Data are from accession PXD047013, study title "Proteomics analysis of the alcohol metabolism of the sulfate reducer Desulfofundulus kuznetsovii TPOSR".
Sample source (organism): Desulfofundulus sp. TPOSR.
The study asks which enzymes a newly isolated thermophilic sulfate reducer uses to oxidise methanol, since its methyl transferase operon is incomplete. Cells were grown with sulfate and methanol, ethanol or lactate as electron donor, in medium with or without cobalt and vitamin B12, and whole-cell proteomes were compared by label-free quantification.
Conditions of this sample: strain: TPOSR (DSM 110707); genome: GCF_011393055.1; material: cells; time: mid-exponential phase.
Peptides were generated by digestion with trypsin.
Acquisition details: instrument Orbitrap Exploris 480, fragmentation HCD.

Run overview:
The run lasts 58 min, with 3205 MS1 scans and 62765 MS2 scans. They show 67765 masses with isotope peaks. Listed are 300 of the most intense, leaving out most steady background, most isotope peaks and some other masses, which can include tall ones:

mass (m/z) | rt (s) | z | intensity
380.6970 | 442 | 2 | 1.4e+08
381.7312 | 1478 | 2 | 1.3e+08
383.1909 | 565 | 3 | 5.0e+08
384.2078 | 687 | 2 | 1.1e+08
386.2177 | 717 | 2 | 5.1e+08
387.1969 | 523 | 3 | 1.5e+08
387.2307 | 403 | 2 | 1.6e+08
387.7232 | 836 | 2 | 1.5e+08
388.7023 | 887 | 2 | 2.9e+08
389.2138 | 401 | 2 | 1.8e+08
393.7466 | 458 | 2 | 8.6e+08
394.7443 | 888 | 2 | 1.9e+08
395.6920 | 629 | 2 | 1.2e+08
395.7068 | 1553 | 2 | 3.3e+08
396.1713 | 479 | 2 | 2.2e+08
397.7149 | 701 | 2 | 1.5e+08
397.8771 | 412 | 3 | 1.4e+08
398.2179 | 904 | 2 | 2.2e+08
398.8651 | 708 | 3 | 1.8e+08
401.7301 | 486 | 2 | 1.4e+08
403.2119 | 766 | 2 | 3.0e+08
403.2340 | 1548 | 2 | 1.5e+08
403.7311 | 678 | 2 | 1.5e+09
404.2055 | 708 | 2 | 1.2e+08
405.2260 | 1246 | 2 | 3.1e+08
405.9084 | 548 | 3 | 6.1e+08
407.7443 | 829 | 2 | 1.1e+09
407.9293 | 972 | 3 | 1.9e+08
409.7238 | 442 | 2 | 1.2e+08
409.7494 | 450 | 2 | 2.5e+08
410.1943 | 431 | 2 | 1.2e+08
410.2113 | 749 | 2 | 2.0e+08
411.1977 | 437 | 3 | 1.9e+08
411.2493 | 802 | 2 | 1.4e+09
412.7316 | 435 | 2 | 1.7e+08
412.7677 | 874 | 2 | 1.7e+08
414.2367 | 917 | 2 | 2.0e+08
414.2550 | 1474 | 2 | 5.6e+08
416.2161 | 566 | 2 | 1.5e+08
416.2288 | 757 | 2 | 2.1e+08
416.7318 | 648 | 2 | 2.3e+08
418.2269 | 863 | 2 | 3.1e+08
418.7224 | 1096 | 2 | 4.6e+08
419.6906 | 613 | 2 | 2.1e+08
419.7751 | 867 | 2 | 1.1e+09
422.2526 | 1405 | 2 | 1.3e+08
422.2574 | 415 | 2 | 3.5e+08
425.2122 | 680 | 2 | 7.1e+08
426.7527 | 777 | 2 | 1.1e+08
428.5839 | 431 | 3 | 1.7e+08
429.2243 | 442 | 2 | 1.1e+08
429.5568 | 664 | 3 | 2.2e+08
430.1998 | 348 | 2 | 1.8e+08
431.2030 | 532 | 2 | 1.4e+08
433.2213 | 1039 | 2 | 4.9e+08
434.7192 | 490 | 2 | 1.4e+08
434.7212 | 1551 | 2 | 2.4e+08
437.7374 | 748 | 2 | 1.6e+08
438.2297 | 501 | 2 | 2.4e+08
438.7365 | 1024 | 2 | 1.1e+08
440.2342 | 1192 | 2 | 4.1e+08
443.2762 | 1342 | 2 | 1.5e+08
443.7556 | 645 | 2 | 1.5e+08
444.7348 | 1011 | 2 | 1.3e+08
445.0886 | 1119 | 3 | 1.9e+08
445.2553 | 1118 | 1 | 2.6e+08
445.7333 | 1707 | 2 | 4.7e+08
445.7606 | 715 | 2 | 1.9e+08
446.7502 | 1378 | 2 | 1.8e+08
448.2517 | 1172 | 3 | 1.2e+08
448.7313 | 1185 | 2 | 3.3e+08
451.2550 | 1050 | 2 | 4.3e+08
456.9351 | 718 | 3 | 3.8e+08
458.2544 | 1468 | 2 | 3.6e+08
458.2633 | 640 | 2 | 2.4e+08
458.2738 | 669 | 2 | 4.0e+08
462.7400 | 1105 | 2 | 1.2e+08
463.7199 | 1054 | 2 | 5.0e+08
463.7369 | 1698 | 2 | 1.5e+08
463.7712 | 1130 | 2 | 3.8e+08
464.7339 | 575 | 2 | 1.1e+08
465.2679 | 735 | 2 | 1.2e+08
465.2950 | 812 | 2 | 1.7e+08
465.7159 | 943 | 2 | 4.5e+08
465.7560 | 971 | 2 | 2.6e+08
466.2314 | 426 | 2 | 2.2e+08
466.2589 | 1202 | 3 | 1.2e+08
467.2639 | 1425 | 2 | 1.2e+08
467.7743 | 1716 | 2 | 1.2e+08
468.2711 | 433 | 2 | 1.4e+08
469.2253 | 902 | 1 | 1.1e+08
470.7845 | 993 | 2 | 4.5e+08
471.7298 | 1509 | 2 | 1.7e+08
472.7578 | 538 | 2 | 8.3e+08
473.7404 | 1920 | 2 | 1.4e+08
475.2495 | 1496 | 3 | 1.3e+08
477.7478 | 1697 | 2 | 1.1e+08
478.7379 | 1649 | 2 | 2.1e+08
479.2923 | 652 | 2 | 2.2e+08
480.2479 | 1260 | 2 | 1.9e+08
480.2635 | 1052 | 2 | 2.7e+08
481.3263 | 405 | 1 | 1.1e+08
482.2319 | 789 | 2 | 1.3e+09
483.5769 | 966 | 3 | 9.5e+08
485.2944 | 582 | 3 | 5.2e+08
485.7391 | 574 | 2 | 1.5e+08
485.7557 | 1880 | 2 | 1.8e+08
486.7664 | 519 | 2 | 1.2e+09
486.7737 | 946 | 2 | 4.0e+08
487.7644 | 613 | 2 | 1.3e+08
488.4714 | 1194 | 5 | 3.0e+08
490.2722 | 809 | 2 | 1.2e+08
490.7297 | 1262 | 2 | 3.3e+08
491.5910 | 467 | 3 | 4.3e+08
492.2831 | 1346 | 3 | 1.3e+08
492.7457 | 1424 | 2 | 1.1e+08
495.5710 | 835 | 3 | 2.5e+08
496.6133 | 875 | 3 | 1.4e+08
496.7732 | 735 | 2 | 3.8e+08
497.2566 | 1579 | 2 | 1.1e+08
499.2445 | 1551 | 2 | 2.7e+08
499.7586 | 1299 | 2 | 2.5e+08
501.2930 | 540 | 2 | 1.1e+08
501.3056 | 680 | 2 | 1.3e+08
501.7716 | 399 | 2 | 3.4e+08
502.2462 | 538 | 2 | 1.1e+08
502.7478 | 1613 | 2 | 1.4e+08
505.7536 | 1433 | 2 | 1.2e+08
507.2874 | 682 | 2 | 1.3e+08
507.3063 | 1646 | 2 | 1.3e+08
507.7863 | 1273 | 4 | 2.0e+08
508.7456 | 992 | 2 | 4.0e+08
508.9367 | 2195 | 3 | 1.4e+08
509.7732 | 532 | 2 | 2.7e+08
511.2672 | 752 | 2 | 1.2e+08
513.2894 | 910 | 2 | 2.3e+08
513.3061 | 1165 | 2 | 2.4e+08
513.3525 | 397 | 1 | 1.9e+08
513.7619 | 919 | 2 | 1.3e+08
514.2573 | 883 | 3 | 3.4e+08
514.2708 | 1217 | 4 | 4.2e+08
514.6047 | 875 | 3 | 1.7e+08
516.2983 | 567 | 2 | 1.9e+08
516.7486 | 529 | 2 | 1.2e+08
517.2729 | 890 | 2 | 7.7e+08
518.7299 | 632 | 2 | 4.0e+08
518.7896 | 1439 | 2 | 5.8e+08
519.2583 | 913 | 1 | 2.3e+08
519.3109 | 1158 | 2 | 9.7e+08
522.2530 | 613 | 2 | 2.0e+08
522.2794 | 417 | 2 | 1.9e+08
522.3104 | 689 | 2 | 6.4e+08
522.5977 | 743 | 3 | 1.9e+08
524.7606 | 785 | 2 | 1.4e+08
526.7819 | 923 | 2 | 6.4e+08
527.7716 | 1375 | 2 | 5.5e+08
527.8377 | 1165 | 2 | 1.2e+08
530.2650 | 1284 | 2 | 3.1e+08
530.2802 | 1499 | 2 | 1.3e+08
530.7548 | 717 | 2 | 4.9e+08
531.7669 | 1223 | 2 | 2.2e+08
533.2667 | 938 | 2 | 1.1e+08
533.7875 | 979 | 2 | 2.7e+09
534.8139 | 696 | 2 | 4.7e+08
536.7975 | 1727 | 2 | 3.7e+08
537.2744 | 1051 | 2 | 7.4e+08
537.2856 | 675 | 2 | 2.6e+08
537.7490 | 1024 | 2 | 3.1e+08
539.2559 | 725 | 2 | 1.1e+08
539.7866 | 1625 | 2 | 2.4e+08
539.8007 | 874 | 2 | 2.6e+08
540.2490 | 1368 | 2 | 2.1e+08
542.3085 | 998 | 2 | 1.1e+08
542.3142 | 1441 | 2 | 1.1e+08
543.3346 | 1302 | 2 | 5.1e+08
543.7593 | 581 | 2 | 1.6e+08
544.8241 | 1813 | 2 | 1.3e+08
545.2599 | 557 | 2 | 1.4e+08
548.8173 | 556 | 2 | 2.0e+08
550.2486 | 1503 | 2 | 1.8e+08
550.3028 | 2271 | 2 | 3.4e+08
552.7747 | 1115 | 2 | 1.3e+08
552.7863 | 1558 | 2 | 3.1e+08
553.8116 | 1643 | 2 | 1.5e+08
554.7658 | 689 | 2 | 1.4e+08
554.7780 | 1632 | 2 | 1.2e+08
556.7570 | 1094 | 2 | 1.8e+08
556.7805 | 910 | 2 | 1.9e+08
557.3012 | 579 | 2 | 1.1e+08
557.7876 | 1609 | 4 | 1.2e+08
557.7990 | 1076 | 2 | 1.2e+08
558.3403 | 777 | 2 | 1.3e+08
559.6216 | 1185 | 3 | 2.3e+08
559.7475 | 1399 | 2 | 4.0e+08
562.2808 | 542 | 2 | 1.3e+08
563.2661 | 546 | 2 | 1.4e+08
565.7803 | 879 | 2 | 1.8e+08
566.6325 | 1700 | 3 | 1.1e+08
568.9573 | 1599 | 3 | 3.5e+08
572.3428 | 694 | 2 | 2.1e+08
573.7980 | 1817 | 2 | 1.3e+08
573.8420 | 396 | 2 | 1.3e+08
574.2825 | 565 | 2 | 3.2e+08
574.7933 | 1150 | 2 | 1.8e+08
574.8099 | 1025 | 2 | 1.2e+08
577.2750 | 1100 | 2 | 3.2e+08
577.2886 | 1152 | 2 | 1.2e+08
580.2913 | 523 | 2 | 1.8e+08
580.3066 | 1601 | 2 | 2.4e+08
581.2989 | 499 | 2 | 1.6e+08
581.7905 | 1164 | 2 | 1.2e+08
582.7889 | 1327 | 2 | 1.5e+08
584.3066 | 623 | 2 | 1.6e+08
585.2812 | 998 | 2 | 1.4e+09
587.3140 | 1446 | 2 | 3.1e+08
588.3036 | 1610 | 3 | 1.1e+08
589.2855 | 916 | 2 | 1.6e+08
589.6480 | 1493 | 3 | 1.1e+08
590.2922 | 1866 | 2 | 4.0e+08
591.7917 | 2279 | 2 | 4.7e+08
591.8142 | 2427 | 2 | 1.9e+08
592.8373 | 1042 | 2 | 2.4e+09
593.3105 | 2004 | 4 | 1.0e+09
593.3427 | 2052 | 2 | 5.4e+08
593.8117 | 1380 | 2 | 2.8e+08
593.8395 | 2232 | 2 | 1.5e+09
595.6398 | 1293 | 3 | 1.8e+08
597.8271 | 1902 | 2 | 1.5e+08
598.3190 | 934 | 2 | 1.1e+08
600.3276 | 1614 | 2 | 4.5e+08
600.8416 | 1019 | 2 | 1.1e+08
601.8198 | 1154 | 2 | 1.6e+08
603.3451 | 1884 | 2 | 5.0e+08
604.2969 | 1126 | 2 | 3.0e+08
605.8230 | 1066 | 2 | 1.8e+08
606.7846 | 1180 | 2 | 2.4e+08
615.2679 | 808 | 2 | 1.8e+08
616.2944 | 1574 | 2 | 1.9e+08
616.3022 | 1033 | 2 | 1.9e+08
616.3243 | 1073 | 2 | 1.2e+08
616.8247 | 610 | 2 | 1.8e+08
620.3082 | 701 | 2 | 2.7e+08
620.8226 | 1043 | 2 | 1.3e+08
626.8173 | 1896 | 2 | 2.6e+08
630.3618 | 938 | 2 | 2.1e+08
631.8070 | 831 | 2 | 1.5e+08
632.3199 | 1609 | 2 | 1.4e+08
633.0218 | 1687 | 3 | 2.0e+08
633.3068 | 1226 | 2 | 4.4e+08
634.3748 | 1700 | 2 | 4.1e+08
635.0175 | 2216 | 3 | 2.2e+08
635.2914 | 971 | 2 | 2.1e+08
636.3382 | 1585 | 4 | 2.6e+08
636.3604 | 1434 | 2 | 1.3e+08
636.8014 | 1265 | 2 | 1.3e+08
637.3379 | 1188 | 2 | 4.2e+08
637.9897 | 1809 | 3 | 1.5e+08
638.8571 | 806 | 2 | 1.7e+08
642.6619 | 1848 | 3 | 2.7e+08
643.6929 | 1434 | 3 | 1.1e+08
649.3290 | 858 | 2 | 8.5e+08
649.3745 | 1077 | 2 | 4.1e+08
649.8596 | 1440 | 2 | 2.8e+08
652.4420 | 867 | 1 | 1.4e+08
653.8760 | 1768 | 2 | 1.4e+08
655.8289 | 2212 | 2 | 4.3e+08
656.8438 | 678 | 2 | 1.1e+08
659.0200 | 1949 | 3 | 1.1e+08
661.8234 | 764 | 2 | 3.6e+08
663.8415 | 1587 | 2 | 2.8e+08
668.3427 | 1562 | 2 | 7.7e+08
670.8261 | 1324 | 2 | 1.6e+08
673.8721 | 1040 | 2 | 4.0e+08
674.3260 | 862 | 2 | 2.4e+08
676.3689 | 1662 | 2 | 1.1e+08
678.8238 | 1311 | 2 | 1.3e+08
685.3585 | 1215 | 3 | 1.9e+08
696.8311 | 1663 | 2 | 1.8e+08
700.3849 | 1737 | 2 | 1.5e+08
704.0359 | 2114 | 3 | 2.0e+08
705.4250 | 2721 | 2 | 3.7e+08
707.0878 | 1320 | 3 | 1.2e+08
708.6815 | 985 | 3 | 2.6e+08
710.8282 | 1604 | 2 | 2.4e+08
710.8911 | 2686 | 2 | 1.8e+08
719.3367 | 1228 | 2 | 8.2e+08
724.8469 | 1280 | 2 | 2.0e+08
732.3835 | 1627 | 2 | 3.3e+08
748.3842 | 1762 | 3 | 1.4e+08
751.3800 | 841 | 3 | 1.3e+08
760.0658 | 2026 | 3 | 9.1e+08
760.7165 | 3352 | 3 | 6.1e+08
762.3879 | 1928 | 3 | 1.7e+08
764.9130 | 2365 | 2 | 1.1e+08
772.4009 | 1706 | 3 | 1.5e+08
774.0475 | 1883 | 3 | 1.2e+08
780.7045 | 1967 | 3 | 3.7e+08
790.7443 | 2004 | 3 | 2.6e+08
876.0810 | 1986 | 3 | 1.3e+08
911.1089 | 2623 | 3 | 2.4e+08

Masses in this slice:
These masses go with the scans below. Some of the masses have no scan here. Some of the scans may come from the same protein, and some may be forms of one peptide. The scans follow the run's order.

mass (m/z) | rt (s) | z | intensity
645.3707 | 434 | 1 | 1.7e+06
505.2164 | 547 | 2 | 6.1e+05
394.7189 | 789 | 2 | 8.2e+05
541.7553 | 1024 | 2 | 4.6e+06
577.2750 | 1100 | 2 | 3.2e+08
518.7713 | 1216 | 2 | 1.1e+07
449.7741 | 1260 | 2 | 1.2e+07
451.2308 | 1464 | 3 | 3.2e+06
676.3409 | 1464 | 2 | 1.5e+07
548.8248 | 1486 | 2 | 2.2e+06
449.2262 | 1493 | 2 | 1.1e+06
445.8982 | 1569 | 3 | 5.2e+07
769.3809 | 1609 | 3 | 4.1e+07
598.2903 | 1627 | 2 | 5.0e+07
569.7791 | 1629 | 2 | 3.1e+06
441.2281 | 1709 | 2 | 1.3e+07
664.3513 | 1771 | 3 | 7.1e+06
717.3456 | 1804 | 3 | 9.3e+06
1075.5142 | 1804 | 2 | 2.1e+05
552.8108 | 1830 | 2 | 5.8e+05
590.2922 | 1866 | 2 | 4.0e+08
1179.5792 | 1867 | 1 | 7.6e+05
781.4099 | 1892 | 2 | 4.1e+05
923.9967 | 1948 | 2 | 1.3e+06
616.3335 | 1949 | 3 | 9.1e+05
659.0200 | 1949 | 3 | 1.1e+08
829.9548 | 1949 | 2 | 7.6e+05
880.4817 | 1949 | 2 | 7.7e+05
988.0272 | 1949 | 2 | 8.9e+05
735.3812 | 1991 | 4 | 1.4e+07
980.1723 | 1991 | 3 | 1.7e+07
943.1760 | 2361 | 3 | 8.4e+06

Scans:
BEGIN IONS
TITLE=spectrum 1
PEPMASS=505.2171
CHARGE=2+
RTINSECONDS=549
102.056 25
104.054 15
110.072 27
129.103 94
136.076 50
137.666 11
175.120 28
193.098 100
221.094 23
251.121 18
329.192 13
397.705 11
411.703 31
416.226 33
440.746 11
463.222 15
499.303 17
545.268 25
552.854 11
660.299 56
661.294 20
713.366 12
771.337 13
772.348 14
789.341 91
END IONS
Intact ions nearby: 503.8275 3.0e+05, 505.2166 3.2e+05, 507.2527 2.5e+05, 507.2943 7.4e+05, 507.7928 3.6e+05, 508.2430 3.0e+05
Leading candidate: GYEDESGPR
Match probability: 99%
Assigned peaks: 102.06 (E immonium); 136.08 (Y immonium); 175.12 (y1); 193.10 (a2); 221.09 (b2); 329.19 (y3); 416.23 (y4); 545.27 (y5); 660.30 (y6); 771.34 (y7-H2O); 789.34 (y7)

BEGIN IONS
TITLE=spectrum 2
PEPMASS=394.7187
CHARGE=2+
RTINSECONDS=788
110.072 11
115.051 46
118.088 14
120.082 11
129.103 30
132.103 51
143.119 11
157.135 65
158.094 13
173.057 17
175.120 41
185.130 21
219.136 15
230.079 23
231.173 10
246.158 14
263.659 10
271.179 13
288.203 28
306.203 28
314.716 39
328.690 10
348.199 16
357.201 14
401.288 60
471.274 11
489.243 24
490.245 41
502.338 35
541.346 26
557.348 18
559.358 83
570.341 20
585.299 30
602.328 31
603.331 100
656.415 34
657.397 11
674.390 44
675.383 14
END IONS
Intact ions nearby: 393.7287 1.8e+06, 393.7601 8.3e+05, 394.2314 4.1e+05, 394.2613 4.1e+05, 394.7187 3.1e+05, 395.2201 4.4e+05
Leading candidate: GGDGTLLR
Match probability: 99%
Assigned peaks: 115.05 (b2); 158.09 (y1-NH3); 175.12 (y1); 230.08 (b3); 271.18 (y2-NH3); 288.20 (y2); 328.69 (y6-H2O++); 357.20 (y7-H2O++); 401.29 (y3); 502.34 (y4); 541.35 (y5-H2O); 559.36 (y5); 674.39 (y6)

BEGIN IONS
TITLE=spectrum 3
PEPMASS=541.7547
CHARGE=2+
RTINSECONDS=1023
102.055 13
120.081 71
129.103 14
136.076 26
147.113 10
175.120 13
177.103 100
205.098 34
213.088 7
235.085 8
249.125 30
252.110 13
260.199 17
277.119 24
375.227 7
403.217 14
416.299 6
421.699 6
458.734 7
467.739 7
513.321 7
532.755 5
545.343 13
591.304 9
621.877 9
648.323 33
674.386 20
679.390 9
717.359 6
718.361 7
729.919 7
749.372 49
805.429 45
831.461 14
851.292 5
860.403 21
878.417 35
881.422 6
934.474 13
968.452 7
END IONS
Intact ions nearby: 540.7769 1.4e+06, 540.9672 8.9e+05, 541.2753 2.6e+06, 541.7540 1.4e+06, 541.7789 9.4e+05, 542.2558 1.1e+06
Leading candidate: GFETGTDDLK
Match probability: 99%
Assigned peaks: 102.06 (E immonium); 120.08 (F immonium); 129.10 (y1-H2O); 147.11 (y1); 177.10 (a2); 205.10 (b2); 249.13 (FE-CO internal); 260.20 (y2); 277.12 (FE internal); 375.23 (y3); 532.76 (p-H2O++); 591.30 (y5); 648.32 (y6); 749.37 (y7); 860.40 (y8-H2O); 878.42 (y8)

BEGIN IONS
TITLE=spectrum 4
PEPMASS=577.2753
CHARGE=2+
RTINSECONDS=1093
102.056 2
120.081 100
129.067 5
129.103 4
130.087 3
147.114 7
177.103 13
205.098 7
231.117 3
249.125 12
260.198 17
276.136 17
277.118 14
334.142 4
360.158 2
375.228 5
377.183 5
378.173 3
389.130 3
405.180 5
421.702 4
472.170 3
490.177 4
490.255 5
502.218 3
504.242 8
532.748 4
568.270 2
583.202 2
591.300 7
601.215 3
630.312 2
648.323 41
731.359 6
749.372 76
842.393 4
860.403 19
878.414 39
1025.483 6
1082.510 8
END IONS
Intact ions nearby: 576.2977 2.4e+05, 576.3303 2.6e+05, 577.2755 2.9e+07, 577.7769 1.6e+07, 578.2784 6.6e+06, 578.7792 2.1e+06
Compared with scan 3, this peptide measures about 71.04 Da heavier. Shared peaks include that scan's y1, y2, y3, y5, y6, y7 and y8. Shifted by that mass: that scan's b2 to 276.14 (b3 here).
Leading candidate: AGFETGTDDLK
Match probability: 99%
Assigned peaks: 102.06 (E immonium); 120.08 (F immonium); 129.07 (b2); 129.10 (y1-H2O); 130.09 (y1-NH3); 147.11 (y1); 177.10 (GF-CO internal); 205.10 (GF internal); 249.13 (FE-CO internal); 260.20 (y2); 276.14 (b3); 277.12 (FE internal); 334.14 (GFE internal); 375.23 (y3); 377.18 (a4); 389.13 (GTDD internal); 405.18 (b4); 490.26 (y4); 504.24 (y9-H2O++); 532.75 (y10-H2O++); 568.27 (p-H2O++); 591.30 (y5); 630.31 (y6-H2O); 648.32 (y6); 731.36 (y7-H2O); 749.37 (y7); 860.40 (y8-H2O); 878.41 (y8); 1025.48 (y9); 1082.51 (y10)

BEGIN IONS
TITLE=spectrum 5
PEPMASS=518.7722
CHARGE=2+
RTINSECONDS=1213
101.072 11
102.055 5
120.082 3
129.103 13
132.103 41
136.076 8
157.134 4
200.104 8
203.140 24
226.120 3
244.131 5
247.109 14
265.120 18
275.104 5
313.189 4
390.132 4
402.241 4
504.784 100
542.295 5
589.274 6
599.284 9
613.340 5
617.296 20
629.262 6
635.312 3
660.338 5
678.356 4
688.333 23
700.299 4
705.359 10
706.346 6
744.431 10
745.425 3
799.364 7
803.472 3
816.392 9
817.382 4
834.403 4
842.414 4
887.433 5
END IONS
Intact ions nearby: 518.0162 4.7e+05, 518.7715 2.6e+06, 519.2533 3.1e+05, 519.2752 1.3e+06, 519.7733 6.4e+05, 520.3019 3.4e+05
Leading candidate: EYDKVAQAL
Match probability: 99%
Assigned peaks: 101.07 (Q immonium); 102.06 (a1); 132.10 (y1); 136.08 (Y immonium); 200.10 (AQ internal); 203.14 (y2); 244.13 (DK internal); 265.12 (a2); 275.10 (b2-H2O); 313.19 (y3-H2O); 390.13 (b3-H2O); 402.24 (y4); 617.30 (b5-H2O); 635.31 (b5); 678.36 (a6); 688.33 (b6-H2O); 706.35 (b6); 744.43 (y7); 816.39 (b7-H2O); 817.38 (b7-NH3); 834.40 (b7); 887.43 (b8-H2O)

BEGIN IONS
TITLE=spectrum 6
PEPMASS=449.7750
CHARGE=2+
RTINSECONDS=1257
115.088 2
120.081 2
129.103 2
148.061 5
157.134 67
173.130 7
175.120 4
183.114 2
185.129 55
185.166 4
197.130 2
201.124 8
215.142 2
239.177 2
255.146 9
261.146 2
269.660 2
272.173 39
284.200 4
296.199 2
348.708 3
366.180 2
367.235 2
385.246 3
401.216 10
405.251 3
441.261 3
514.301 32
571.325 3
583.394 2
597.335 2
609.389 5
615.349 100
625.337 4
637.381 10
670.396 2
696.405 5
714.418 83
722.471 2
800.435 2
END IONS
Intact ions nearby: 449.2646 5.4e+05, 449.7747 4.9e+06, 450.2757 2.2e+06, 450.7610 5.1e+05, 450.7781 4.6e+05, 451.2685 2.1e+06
Leading candidate: ALVTLEPR
Match probability: 99%
Assigned peaks: 157.13 (a2); 173.13 (VT-CO internal); 175.12 (y1); 183.11 (VT-H2O internal); 185.13 (b2); 197.13 (TL-H2O internal); 201.12 (VT internal); 215.14 (TL internal); 255.15 (y2-NH3); 272.17 (y2); 284.20 (b3); 348.71 (y6-H2O++); 367.24 (b4-H2O); 385.25 (b4); 401.22 (y3); 405.25 (y7-H2O++); 441.26 (p-NH3++); 514.30 (y4); 597.34 (y5-H2O); 615.35 (y5); 696.41 (y6-H2O); 714.42 (y6)

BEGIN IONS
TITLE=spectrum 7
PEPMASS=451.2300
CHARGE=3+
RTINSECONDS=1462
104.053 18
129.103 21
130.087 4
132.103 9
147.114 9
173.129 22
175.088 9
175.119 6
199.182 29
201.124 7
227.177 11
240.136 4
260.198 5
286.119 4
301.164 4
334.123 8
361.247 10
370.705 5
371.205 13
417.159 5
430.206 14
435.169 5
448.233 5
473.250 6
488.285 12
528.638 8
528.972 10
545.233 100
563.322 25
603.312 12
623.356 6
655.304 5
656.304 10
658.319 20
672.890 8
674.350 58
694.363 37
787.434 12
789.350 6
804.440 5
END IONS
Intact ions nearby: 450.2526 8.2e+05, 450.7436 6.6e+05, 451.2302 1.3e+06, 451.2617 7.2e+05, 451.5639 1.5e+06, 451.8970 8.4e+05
Leading candidate: RGSEDIMW(ox)TIK
Match probability: 99%
Assigned peaks: 104.05 (M immonium); 129.10 (y1-H2O); 130.09 (y1-NH3); 147.11 (y1); 260.20 (y2); 301.16 (b3); 334.12 (MW(ox) internal); 361.25 (y3); 417.16 (MW(ox)T-H2O internal); 430.21 (b4); 435.17 (MW(ox)T internal); 545.23 (b5); 563.32 (y4); 658.32 (b6); 694.36 (y5)

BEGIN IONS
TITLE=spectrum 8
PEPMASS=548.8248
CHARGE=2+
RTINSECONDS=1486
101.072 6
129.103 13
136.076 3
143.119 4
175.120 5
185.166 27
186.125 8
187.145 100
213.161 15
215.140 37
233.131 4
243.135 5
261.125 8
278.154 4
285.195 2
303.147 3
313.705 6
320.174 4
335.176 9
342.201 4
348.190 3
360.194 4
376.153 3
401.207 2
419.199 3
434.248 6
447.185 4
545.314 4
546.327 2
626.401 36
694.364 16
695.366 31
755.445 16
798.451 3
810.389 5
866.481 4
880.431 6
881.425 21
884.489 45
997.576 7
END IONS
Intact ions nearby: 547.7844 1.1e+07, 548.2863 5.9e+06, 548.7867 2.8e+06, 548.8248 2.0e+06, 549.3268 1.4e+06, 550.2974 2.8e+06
Leading candidate: VLEEPQLIR
Match probability: 99%
Assigned peaks: 101.07 (Q immonium); 175.12 (y1); 185.17 (a2); 213.16 (b2); 313.71 (y5++); 342.20 (b3); 626.40 (y5); 755.45 (y6); 866.48 (y7-H2O); 884.49 (y7); 997.58 (y8)

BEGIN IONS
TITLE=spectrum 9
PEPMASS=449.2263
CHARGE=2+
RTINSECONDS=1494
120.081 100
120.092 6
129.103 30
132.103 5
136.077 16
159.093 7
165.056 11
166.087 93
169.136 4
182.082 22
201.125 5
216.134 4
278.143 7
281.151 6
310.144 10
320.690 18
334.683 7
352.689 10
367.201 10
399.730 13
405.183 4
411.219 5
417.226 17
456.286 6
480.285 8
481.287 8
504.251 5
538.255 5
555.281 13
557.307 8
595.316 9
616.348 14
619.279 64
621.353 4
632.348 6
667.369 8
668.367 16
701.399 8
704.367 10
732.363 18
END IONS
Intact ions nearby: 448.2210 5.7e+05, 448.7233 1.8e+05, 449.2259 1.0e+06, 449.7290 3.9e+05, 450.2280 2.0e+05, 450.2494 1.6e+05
Leading candidate: M(ox)EKVDIF
Match probability: 98%
Assigned peaks: 120.08 (F immonium); 166.09 (y1); 310.14 (b5++); 405.18 (b3); 417.23 (p-CH4SO++); 456.29 (KVDI internal); 504.25 (b4); 555.28 (b5-CH4SO); 619.28 (b5); 668.37 (b6-CH4SO); 704.37 (a6); 732.36 (b6)

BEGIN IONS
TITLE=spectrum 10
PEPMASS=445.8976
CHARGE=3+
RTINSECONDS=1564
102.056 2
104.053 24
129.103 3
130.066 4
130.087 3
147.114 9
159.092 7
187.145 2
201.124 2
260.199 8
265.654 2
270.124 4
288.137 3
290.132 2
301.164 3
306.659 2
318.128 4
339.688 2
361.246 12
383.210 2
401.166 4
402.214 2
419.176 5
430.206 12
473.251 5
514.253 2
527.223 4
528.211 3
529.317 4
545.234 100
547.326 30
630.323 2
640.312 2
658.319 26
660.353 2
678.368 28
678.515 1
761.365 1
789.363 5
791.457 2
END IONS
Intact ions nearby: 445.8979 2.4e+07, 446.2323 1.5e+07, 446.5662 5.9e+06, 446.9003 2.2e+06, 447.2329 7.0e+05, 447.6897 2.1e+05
Compared with scan 7, the neutral mass is about 16.00 Da lighter. The peaks in common include that scan's b3, b4, b5, b6, y1, y2 and y3. Moved by the same mass: that scan's y4 to 547.33, y5 to 678.37.
Leading candidate: RGSEDIMWTIK
Match probability: 99%
Assigned peaks: 102.06 (E immonium); 104.05 (M immonium); 129.10 (y1-H2O); 130.09 (y1-NH3); 147.11 (y1); 159.09 (W immonium); 260.20 (y2); 265.65 (y4-NH3++); 270.12 (WT-H2O internal); 288.14 (WT internal); 290.13 (MW-CO internal); 301.16 (b3); 318.13 (MW internal); 339.69 (y5++); 361.25 (y3); 401.17 (MWT-H2O internal); 402.21 (a4); 419.18 (MWT internal); 430.21 (b4); 527.22 (b5-H2O); 528.21 (b5-NH3); 529.32 (y4-H2O); 545.23 (b5); 547.33 (y4); 630.32 (a6); 640.31 (b6-H2O); 658.32 (b6); 660.35 (y5-H2O); 678.37 (y5); 761.37 (a7); 789.36 (b7); 791.46 (y6)

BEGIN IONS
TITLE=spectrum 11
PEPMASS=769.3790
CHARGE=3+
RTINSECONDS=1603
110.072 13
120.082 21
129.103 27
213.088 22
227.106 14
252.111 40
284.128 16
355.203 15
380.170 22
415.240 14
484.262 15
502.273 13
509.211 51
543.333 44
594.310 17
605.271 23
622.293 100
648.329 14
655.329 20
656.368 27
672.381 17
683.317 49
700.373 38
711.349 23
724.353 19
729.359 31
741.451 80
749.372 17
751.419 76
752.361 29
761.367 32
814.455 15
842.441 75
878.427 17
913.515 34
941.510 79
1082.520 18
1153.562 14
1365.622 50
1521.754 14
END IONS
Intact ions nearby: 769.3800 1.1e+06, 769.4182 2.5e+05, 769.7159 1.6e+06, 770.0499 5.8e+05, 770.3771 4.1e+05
Compared with scan 4, this peptide measures about 1152.58 Da heavier. Recurring here: that scan's y6, y7, y8 and y10.
Leading candidate: RTTPEGSIVPDAGFETGTDDLK
Match probability: 90%
Assigned peaks: 120.08 (F immonium); 129.10 (y1-H2O); 284.13 (PEG internal); 648.33 (y6); 683.32 (y13++); 711.35 (b7-H2O); 729.36 (b7); 749.37 (y7); 842.44 (b8); 878.43 (y8); 913.52 (a9); 941.51 (b9); 1082.52 (y10); 1153.56 (y11); 1365.62 (y13)

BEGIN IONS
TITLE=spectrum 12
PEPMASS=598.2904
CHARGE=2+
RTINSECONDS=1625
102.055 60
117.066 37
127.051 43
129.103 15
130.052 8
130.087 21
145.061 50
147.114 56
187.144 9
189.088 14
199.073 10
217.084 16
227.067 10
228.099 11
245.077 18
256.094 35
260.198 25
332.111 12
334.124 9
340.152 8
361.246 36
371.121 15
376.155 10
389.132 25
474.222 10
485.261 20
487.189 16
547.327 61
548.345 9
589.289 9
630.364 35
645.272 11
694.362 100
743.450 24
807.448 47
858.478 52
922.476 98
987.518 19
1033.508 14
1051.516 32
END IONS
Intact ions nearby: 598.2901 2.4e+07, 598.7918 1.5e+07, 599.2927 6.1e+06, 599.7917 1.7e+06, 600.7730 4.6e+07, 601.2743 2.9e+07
Against scan 7, this peptide measures about 156.10 Da lighter. The peaks in common include scan 7's y1, y2, y3 and y5. Shifted by that mass: scan 7's b3 to 145.06 (b2 here), b5 to 389.13 (b4 here).
Leading candidate: GSEDIM(ox)WTIK
Match probability: 99%
Assigned peaks: 102.06 (E immonium); 117.07 (a2); 127.05 (b2-H2O); 129.10 (y1-H2O); 130.09 (y1-NH3); 145.06 (b2); 147.11 (y1); 189.09 (SE-CO internal); 199.07 (SE-H2O internal); 217.08 (SE internal); 227.07 (ED-H2O internal); 245.08 (ED internal); 256.09 (b3-H2O); 260.20 (y2); 332.11 (SED internal); 334.12 (M(ox)W internal); 361.25 (y3); 371.12 (b4-H2O); 376.16 (DIM(ox) internal); 389.13 (b4); 547.33 (y4); 589.29 (p-H2O++); 630.36 (y5-CH4SO); 694.36 (y5); 743.45 (y6-CH4SO); 807.45 (y6); 858.48 (y7-CH4SO); 922.48 (y7); 987.52 (y8-CH4SO); 1033.51 (y8-H2O); 1051.52 (y8)

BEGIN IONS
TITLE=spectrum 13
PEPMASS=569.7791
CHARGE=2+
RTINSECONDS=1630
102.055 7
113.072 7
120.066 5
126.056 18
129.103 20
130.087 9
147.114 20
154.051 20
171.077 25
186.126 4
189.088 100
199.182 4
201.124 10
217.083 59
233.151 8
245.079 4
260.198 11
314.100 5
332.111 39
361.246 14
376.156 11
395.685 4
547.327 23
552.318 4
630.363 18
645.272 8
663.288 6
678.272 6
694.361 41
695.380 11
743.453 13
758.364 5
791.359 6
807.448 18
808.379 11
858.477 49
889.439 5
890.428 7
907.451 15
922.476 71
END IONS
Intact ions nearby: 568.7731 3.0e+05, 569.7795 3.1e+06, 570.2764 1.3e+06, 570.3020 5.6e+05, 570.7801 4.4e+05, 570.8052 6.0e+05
Against scan 12, the neutral mass is about 57.02 Da lighter. The peaks in common include scan 12's y1, y2, y3, y4, y5, y6 and y7. Shifted by that mass: scan 12's b4 to 332.11 (b3 here).
Leading candidate: SEDIM(ox)WTIK
Match probability: 95%
Assigned peaks: 102.06 (E immonium); 129.10 (y1-H2O); 130.09 (y1-NH3); 147.11 (y1); 189.09 (a2); 217.08 (b2); 245.08 (ED internal); 260.20 (y2); 314.10 (b3-H2O); 332.11 (b3); 361.25 (y3); 376.16 (DIM(ox) internal); 547.33 (y4); 630.36 (y5-CH4SO); 694.36 (y5); 743.45 (y6-CH4SO); 807.45 (y6); 858.48 (y7-CH4SO); 922.48 (y7)

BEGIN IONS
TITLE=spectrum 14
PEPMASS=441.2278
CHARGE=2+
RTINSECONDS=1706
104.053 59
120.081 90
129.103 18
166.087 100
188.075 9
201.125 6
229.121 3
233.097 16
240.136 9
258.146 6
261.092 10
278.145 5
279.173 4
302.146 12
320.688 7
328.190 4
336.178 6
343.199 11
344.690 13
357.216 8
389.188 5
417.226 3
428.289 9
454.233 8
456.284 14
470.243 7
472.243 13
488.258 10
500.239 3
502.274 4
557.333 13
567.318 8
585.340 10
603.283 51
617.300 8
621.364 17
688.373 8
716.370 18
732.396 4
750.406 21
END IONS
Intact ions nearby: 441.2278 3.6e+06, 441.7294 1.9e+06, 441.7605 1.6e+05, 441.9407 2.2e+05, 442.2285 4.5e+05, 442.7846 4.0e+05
Relative to scan 9, the neutral mass is about 16.00 Da lighter. Recurring here: that scan's y1. Shifted by that mass, divided by the ion's charge: that scan's b3 to 389.19, b4 to 488.26, b5 to 603.28, b5++ to 302.15, b6 to 716.37.
Leading candidate: MEKVDIF
Match probability: 99%
Assigned peaks: 104.05 (M immonium); 120.08 (F immonium); 166.09 (y1); 201.13 (DI-CO internal); 229.12 (DI internal); 233.10 (a2); 240.14 (EK-H2O internal); 258.15 (EK internal); 261.09 (b2); 279.17 (y2); 302.15 (b5++); 328.19 (VDI internal); 343.20 (KVD internal); 357.22 (EKV internal); 389.19 (b3); 456.28 (KVDI internal); 470.24 (b4-H2O); 472.24 (EKVD internal); 488.26 (b4); 603.28 (b5); 621.36 (y5); 688.37 (a6); 716.37 (b6); 732.40 (y6-H2O); 750.41 (y6)

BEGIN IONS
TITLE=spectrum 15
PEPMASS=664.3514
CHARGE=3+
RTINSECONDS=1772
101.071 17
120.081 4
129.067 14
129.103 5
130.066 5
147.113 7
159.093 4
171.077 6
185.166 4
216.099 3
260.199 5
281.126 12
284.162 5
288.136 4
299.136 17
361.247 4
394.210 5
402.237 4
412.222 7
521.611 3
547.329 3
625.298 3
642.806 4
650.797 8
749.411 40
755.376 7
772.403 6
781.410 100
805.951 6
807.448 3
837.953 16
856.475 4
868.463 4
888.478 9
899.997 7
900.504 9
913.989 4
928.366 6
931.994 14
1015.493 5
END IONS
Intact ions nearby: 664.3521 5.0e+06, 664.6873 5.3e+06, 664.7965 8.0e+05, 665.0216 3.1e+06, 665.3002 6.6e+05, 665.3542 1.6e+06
Relative to scan 7, this peptide measures about 639.36 Da heavier. Shared peaks include scan 7's y1, y2 and y3.
Leading candidate: GASTIPLRGSEDIM(ox)WTIK
Match probability: 95%
Assigned peaks: 101.07 (a2); 129.07 (b2); 129.10 (y1-H2O); 147.11 (y1); 159.09 (W immonium); 216.10 (b3); 260.20 (y2); 288.14 (WT internal); 299.14 (b4-H2O); 361.25 (y3); 412.22 (b5-H2O); 547.33 (y4); 749.41 (y13-CH4SO++); 772.40 (y13-H2O++); 781.41 (y13++); 805.95 (y14-CH4SO++); 807.45 (y6); 837.95 (y14++); 856.48 (y15-CH4SO++); 888.48 (y15++); 900.00 (y16-CH4SO++); 900.50 (y16-CH4SO++ isotope); 931.99 (y16++)

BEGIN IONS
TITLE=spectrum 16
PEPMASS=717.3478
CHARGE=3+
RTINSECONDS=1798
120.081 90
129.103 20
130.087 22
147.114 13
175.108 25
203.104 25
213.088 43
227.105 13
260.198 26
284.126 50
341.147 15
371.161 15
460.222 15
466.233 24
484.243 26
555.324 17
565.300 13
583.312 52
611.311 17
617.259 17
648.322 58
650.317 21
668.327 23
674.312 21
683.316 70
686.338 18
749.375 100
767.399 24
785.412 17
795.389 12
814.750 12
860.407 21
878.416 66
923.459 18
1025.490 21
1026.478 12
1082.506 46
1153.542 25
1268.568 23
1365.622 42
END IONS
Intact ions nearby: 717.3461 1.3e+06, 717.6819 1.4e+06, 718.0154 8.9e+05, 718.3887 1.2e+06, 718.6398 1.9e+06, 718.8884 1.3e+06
Relative to scan 11, the neutral mass is about 156.09 Da lighter. Shared peaks include that scan's y6, y7, y8, y10, y11, y13 and y13++. Shifted by that mass: that scan's b8 to 686.34 (b7 here), b9 to 785.41 (b8 here).
Leading candidate: TTPEGSIVPDAGFETGTDDLK
Match probability: 99%
Assigned peaks: 120.08 (F immonium); 129.10 (y1-H2O); 130.09 (y1-NH3); 147.11 (y1); 175.11 (a2); 203.10 (b2); 213.09 (PD internal); 227.11 (PE internal); 260.20 (y2); 284.13 (PEG internal); 341.15 (PDAG internal); 371.16 (PEGS internal); 484.24 (PEGSI internal); 583.31 (PEGSIV internal); 617.26 (PDAGFE internal); 648.32 (y6); 668.33 (b7-H2O); 674.31 (y13-H2O++); 683.32 (y13++); 686.34 (b7); 749.38 (y7); 767.40 (b8-H2O); 785.41 (b8); 860.41 (y8-H2O); 878.42 (y8); 1025.49 (y9); 1082.51 (y10); 1153.54 (y11); 1268.57 (y12); 1365.62 (y13)

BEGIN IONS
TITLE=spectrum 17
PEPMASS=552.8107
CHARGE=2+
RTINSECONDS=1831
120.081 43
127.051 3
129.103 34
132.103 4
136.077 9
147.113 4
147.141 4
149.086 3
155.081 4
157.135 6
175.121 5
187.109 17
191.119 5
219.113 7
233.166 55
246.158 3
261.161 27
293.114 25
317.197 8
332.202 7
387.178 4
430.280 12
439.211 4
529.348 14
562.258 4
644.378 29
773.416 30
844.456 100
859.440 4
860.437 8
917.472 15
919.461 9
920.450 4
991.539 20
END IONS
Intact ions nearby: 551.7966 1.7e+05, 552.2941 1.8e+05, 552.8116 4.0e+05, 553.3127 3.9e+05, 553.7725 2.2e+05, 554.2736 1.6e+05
Leading candidate: LFAEDVLAAR
Match probability: 99%
Assigned peaks: 120.08 (F immonium); 175.12 (y1); 191.12 (FA-CO internal); 219.11 (FA internal); 233.17 (a2); 246.16 (y2); 261.16 (b2); 317.20 (y3); 332.20 (b3); 430.28 (y4); 529.35 (y5); 644.38 (y6); 773.42 (y7); 844.46 (y8); 991.54 (y9)

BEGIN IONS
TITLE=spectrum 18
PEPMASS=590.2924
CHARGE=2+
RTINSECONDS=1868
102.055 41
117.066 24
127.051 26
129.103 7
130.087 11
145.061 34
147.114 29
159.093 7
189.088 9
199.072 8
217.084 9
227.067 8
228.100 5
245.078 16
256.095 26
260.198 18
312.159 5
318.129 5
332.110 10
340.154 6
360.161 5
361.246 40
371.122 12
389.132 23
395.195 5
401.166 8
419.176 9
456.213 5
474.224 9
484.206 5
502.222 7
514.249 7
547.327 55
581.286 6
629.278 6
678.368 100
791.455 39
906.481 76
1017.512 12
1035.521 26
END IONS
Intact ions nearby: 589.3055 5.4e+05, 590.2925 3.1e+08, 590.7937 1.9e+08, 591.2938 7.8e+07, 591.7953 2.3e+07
Compared with scan 12, this peptide measures about 16.00 Da lighter. Recurring here: scan 12's b2, b4, y1, y2, y3 and y4. Shifted by that mass: scan 12's y5 to 678.37, y6 to 791.46, y7 to 906.48, y8 to 1035.52.
Leading candidate: GSEDIMWTIK
Match probability: 99%
Assigned peaks: 102.06 (E immonium); 117.07 (a2); 127.05 (b2-H2O); 129.10 (y1-H2O); 130.09 (y1-NH3); 145.06 (b2); 147.11 (y1); 159.09 (W immonium); 189.09 (SE-CO internal); 199.07 (SE-H2O internal); 217.08 (SE internal); 227.07 (ED-H2O internal); 245.08 (ED internal); 256.10 (b3-H2O); 260.20 (y2); 318.13 (MW internal); 332.11 (SED internal); 360.16 (DIM internal); 361.25 (y3); 371.12 (b4-H2O); 389.13 (b4); 401.17 (MWT-H2O internal); 419.18 (MWT internal); 474.22 (a5); 484.21 (b5-H2O); 502.22 (b5); 547.33 (y4); 581.29 (p-H2O++); 678.37 (y5); 791.46 (y6); 906.48 (y7); 1017.51 (y8-H2O); 1035.52 (y8)

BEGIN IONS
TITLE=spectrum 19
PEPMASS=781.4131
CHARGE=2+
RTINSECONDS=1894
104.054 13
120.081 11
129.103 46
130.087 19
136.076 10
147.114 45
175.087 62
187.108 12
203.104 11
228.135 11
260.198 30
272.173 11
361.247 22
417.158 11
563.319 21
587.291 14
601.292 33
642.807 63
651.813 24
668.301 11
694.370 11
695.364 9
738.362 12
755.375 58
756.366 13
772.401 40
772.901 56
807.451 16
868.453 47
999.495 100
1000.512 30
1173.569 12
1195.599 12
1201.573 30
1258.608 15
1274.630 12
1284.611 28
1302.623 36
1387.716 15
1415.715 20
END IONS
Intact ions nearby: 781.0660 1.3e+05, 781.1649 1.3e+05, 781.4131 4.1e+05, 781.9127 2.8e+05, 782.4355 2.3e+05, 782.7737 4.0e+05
Against scan 7, this peptide measures about 210.14 Da heavier. Recurring here: that scan's y1, y2, y3, y4 and y5. Shifted by that mass: scan 7's b5 to 755.38 (b7 here), b6 to 868.45 (b8 here).
Leading candidate: PLRGSEDIMW(ox)TIK
Match probability: 80%
Assigned peaks: 104.05 (M immonium); 129.10 (y1-H2O); 130.09 (y1-NH3); 147.11 (y1); 260.20 (y2); 361.25 (y3); 563.32 (y4); 601.29 (b10++); 642.81 (b11-H2O++); 651.81 (b11++); 694.37 (y5); 755.38 (b7); 772.40 (p-H2O++); 772.90 (p-NH3++); 807.45 (y6); 868.45 (b8); 999.50 (b9); 1201.57 (b10); 1274.63 (a11); 1284.61 (b11-H2O); 1302.62 (b11); 1387.72 (a12); 1415.72 (b12)

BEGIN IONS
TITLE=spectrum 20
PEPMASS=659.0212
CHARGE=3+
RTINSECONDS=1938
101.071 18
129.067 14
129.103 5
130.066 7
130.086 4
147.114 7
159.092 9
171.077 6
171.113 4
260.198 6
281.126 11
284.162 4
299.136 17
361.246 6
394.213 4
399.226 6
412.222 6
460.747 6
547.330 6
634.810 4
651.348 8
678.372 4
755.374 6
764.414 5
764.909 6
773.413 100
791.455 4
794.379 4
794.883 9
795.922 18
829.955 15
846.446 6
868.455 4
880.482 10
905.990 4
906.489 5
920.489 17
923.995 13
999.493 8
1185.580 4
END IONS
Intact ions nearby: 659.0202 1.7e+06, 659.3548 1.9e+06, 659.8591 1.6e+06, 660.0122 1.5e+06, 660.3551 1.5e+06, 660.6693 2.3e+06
Against scan 15, this peptide measures about 15.99 Da lighter. Recurring here: scan 15's b2, y1, y2, y3 and y4. Moved by the same mass, divided by the ion's charge: that scan's y6 to 791.46, y13++ to 773.41, y14++ to 829.96, y15++ to 880.48, y16++ to 924.00.
Leading candidate: GASTIPLRGSEDIMWTIK
Match probability: 99%
Assigned peaks: 101.07 (a2); 129.07 (b2); 129.10 (y1-H2O); 130.09 (y1-NH3); 147.11 (y1); 159.09 (W immonium); 260.20 (y2); 299.14 (b4-H2O); 361.25 (y3); 399.23 (STIP internal); 412.22 (b5-H2O); 547.33 (y4); 678.37 (y5); 764.41 (y13-H2O++); 773.41 (y13++); 791.46 (y6); 829.96 (y14++); 880.48 (y15++); 906.49 (y7); 924.00 (y16++)

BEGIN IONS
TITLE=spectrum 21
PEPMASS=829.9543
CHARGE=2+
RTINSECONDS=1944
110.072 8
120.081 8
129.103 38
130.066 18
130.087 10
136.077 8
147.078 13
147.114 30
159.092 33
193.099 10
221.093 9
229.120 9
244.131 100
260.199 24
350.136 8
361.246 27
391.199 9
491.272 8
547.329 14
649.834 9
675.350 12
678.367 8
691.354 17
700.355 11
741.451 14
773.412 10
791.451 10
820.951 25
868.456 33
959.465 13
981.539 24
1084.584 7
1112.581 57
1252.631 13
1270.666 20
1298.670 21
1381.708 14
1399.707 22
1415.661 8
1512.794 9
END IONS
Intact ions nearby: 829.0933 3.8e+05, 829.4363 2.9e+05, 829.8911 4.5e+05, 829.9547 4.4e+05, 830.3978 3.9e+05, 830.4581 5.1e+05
Against scan 20, this peptide measures about 316.15 Da lighter. The two peak together, so the shorter may have broken off the longer in the ion source. The peaks in common include that scan's y1, y2, y3, y4, y5, y6 and y13++.
Leading candidate: IPLRGSEDIMWTIK
Match probability: 99%
Assigned peaks: 129.10 (y1-H2O); 130.09 (y1-NH3); 147.11 (y1); 159.09 (W immonium); 229.12 (DI internal); 260.20 (y2); 361.25 (y3); 491.27 (b9++); 547.33 (y4); 649.83 (b11++); 678.37 (y5); 691.35 (b12-H2O++); 700.36 (b12++); 773.41 (y13++); 791.45 (y6); 820.95 (p-H2O++); 868.46 (b8); 981.54 (b9); 1084.58 (a10); 1112.58 (b10); 1270.67 (a11); 1298.67 (b11); 1381.71 (b12-H2O); 1399.71 (b12); 1512.79 (b13)

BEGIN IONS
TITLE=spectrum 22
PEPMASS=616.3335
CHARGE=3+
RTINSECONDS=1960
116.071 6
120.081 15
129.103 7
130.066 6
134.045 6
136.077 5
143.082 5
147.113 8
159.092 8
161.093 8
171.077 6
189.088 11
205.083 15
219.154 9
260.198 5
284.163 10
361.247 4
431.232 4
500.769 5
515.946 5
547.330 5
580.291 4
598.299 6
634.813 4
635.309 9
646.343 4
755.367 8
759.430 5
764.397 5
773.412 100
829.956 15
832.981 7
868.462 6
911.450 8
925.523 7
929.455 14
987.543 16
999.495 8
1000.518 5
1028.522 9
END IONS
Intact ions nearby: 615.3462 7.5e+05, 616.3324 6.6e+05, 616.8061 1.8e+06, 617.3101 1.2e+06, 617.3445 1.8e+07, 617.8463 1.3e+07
Against scan 20, the neutral mass is about 128.06 Da lighter. The two peak together, so the shorter may have broken off the longer in the ion source. Shared peaks include scan 20's y1, y2, y3, y4, y13++ and y14++.
Leading candidate: STIPLRGSEDIMWTIK
Match probability: 90%
Assigned peaks: 129.10 (y1-H2O); 147.11 (y1); 159.09 (W immonium); 161.09 (a2); 171.08 (b2-H2O); 189.09 (b2); 260.20 (y2); 284.16 (b3-H2O); 361.25 (y3); 515.95 (y13+++); 547.33 (y4); 773.41 (y13++); 829.96 (y14++)

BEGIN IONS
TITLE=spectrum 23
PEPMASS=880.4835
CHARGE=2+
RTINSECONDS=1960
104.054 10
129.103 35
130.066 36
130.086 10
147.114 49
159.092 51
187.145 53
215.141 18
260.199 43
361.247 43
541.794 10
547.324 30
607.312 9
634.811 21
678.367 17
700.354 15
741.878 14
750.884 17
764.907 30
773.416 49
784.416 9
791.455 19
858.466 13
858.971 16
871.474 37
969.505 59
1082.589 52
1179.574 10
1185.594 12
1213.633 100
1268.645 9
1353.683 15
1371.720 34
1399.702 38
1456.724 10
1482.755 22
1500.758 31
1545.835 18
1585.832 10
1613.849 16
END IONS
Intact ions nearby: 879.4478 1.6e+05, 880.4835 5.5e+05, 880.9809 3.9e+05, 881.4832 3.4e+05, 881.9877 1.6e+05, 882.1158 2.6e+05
Compared with scan 22, the neutral mass is about 87.03 Da lighter. The two peak together, so the shorter may have broken off the longer in the ion source. Shared peaks include scan 22's y1, y2, y3, y4 and y13++.
Leading candidate: TIPLRGSEDIMWTIK
Match probability: 99%
Assigned peaks: 104.05 (M immonium); 129.10 (y1-H2O); 130.09 (y1-NH3); 147.11 (y1); 159.09 (W immonium); 187.15 (a2); 215.14 (b2); 260.20 (y2); 361.25 (y3); 541.79 (b10++); 547.32 (y4); 607.31 (b11++); 678.37 (y5); 700.35 (b12++); 741.88 (b13-H2O++); 750.88 (b13++); 764.91 (y13-NH3++); 773.42 (y13++); 791.46 (y6); 871.47 (p-H2O++); 969.51 (b9); 1082.59 (b10); 1179.57 (y10); 1213.63 (b11); 1371.72 (a12); 1399.70 (b12); 1482.76 (b13-H2O); 1500.76 (b13); 1545.84 (y13); 1613.85 (b14)

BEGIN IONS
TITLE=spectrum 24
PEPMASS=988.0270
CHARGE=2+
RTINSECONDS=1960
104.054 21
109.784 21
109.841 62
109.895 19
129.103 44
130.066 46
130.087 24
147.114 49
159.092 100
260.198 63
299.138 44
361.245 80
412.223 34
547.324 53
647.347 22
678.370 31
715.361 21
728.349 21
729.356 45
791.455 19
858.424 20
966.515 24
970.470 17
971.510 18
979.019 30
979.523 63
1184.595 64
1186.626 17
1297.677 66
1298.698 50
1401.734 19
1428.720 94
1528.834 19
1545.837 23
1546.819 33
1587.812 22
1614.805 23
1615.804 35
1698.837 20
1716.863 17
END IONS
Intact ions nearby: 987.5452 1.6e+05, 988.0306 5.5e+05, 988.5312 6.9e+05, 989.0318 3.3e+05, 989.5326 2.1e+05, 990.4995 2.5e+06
Same neutral mass as scan 20, in a different charge state and at about the same time. Shared peaks include that scan's y1, y2, y3, y4, y5 and y6.
Leading candidate: GASTIPLRGSEDIMWTIK
Match probability: 90%
Assigned peaks: 104.05 (M immonium); 129.10 (y1-H2O); 130.09 (y1-NH3); 147.11 (y1); 159.09 (W immonium); 260.20 (y2); 299.14 (b4-H2O); 361.25 (y3); 412.22 (b5-H2O); 547.32 (y4); 678.37 (y5); 791.46 (y6); 858.42 (b16++); 979.02 (p-H2O++); 979.52 (p-NH3++); 1184.60 (b12); 1297.68 (b13); 1428.72 (b14); 1545.84 (y13); 1614.81 (b15); 1615.80 (b15 isotope); 1698.84 (b16-NH3)

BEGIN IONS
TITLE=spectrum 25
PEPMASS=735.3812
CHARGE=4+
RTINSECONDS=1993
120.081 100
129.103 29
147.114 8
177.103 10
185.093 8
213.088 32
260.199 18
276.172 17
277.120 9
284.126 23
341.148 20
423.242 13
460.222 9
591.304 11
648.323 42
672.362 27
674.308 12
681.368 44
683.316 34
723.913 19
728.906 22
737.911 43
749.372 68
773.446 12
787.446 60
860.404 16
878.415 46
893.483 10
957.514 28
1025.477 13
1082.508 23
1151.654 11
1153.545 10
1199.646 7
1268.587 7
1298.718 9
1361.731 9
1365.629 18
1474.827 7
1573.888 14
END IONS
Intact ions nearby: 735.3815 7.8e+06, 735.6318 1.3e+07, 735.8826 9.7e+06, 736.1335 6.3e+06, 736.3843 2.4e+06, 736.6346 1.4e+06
Compared with scan 11, the neutral mass is about 632.38 Da heavier. Recurring here: that scan's y6, y7, y8, y10, y11, y13 and y13++. Moved by the same mass: scan 11's b7 to 1361.73 (b12 here), b8 to 1474.83 (b13 here), b9 to 1573.89 (b14 here).
Leading candidate: FKFPIRTTPEGSIVPDAGFETGTDDLK
Match probability: 99%
Assigned peaks: 120.08 (F immonium); 129.10 (y1-H2O); 147.11 (y1); 185.09 (PD-CO internal); 213.09 (PD internal); 260.20 (y2); 276.17 (b2); 277.12 (FE internal); 284.13 (PEG internal); 341.15 (PDAG internal); 423.24 (b3); 591.30 (y5); 648.32 (y6); 672.36 (b12-H2O++); 674.31 (y13-H2O++); 681.37 (b12++); 683.32 (y13++); 728.91 (b13-H2O++); 737.91 (b13++); 749.37 (y7); 787.45 (b14++); 860.40 (y8-H2O); 878.42 (y8); 893.48 (b16++); 957.51 (b18++); 1025.48 (y9); 1082.51 (y10); 1153.55 (y11); 1361.73 (b12); 1365.63 (y13); 1474.83 (b13); 1573.89 (b14)

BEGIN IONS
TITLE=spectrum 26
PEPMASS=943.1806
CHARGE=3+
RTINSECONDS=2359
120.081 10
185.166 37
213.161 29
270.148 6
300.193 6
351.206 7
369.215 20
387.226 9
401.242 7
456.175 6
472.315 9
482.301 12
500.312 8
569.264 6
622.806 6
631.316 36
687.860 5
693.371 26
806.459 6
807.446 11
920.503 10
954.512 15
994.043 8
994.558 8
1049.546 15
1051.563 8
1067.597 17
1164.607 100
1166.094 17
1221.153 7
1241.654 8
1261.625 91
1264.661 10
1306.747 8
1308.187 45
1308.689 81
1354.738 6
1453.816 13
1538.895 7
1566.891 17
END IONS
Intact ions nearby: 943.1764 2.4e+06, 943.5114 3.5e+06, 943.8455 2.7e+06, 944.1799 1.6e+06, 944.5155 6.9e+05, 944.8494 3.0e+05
Leading candidate: IVSSLPEDRPVLFIPDENLGQYVAR
Match probability: 99%
Assigned peaks: 120.08 (F immonium); 185.17 (a2); 213.16 (b2); 300.19 (b3); 369.22 (b4-H2O); 387.23 (b4); 456.18 (PDEN internal); 472.32 (a5); 482.30 (b5-H2O); 500.31 (b5); 569.26 (PDENL internal); 622.81 (y11-NH3++); 631.32 (y11++); 687.86 (y12++); 693.37 (y6); 806.46 (y7); 920.50 (y8); 954.51 (b17++); 994.04 (y17++); 1049.55 (y9); 1051.56 (y18++); 1164.61 (y20++); 1221.15 (y21++); 1261.63 (y11); 1264.66 (y22++); 1306.75 (b12); 1308.19 (y23++); 1308.69 (y23++ isotope); 1453.82 (b13); 1538.90 (a14); 1566.89 (b14)

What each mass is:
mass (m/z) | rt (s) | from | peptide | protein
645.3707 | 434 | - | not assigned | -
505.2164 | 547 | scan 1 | GYEDESGPR | Stage IV sporulation protein A (A0A1M6HIP2)
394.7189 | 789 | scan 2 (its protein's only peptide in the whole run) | GGDGTLLR | nadK (rests on one peptide)
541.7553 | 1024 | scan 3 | GFETGTDDLK | Dissimilatory adenylylsulfate reductase beta subunit (A0A1M6L4Y0)
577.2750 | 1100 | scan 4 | AGFETGTDDLK | Dissimilatory adenylylsulfate reductase beta subunit (A0A1M6L4Y0)
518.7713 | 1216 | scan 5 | EYDKVAQAL | Stage IV sporulation protein A (A0A1M6HIP2)
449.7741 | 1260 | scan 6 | ALVTLEPR | nadA
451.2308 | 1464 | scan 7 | RGSEDIMW(ox)TIK | Dissimilatory adenylylsulfate reductase beta subunit (A0A1M6L4Y0)
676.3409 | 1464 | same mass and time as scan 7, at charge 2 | RGSEDIMW(ox)TIK | Dissimilatory adenylylsulfate reductase beta subunit (A0A1M6L4Y0)
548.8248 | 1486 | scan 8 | VLEEPQLIR | Stage IV sporulation protein A (A0A1M6HIP2)
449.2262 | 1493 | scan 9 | M(ox)EKVDIF | Stage IV sporulation protein A (A0A1M6HIP2)
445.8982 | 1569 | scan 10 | RGSEDIMWTIK | Dissimilatory adenylylsulfate reductase beta subunit (A0A1M6L4Y0)
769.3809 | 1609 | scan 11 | RTTPEGSIVPDAGFETGTDDLK | Dissimilatory adenylylsulfate reductase beta subunit (A0A1M6L4Y0)
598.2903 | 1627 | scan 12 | GSEDIM(ox)WTIK | Dissimilatory adenylylsulfate reductase beta subunit (A0A1M6L4Y0)
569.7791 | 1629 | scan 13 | SEDIM(ox)WTIK | Dissimilatory adenylylsulfate reductase beta subunit (A0A1M6L4Y0)
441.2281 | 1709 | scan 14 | MEKVDIF | Stage IV sporulation protein A (A0A1M6HIP2)
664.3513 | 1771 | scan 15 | GASTIPLRGSEDIM(ox)WTIK | Dissimilatory adenylylsulfate reductase beta subunit (A0A1M6L4Y0)
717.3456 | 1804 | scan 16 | TTPEGSIVPDAGFETGTDDLK | Dissimilatory adenylylsulfate reductase beta subunit (A0A1M6L4Y0)
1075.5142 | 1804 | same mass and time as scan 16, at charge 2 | TTPEGSIVPDAGFETGTDDLK | Dissimilatory adenylylsulfate reductase beta subunit (A0A1M6L4Y0)
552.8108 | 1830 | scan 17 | LFAEDVLAAR | nadA
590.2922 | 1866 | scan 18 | GSEDIMWTIK | Dissimilatory adenylylsulfate reductase beta subunit (A0A1M6L4Y0)
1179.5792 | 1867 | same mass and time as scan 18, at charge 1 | GSEDIMWTIK | Dissimilatory adenylylsulfate reductase beta subunit (A0A1M6L4Y0)
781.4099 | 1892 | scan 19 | PLRGSEDIMW(ox)TIK (uncertain) | Dissimilatory adenylylsulfate reductase beta subunit (A0A1M6L4Y0), if the peptide is right
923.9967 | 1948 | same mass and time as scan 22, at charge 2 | STIPLRGSEDIMWTIK | Dissimilatory adenylylsulfate reductase beta subunit (A0A1M6L4Y0)
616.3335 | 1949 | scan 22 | STIPLRGSEDIMWTIK | Dissimilatory adenylylsulfate reductase beta subunit (A0A1M6L4Y0)
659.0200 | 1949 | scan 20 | GASTIPLRGSEDIMWTIK | Dissimilatory adenylylsulfate reductase beta subunit (A0A1M6L4Y0)
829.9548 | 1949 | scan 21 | IPLRGSEDIMWTIK | Dissimilatory adenylylsulfate reductase beta subunit (A0A1M6L4Y0)
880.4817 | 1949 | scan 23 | TIPLRGSEDIMWTIK | Dissimilatory adenylylsulfate reductase beta subunit (A0A1M6L4Y0)
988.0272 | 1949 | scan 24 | GASTIPLRGSEDIMWTIK | Dissimilatory adenylylsulfate reductase beta subunit (A0A1M6L4Y0)
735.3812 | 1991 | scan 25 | FKFPIRTTPEGSIVPDAGFETGTDDLK | Dissimilatory adenylylsulfate reductase beta subunit (A0A1M6L4Y0)
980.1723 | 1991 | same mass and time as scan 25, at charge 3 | FKFPIRTTPEGSIVPDAGFETGTDDLK | Dissimilatory adenylylsulfate reductase beta subunit (A0A1M6L4Y0)
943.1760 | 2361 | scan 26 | IVSSLPEDRPVLFIPDENLGQYVAR | nadA

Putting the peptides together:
- Scans 1, 5, 8, 9 and 14: 4 peptides of Stage IV sporulation protein A (SAMN02745219_02031, A0A1M6HIP2, Desulfofundulus thermosubterraneus). These scans cover residues 1-7, 108-116, 349-357 and 376-384 of its 492 residues.
- Scans 3, 4, 7, 10, 11, 12, 13, 15, 16, 18, 20, 21, 22, 23, 24 and 25: 12 peptides of Dissimilatory adenylylsulfate reductase beta subunit (SAMN02745219_03057, A0A1M6L4Y0, Desulfofundulus thermosubterraneus). These scans cover residues 74-91 and 100-126 of its 146 residues. Scan 19 may belong here too.
- Scans 6, 17 and 26: 3 peptides of Quinolinate synthase (nadA, A0A1M6DZT5, Desulfofundulus thermosubterraneus). These scans cover residues 139-163, 182-191 and 278-285 of its 307 residues.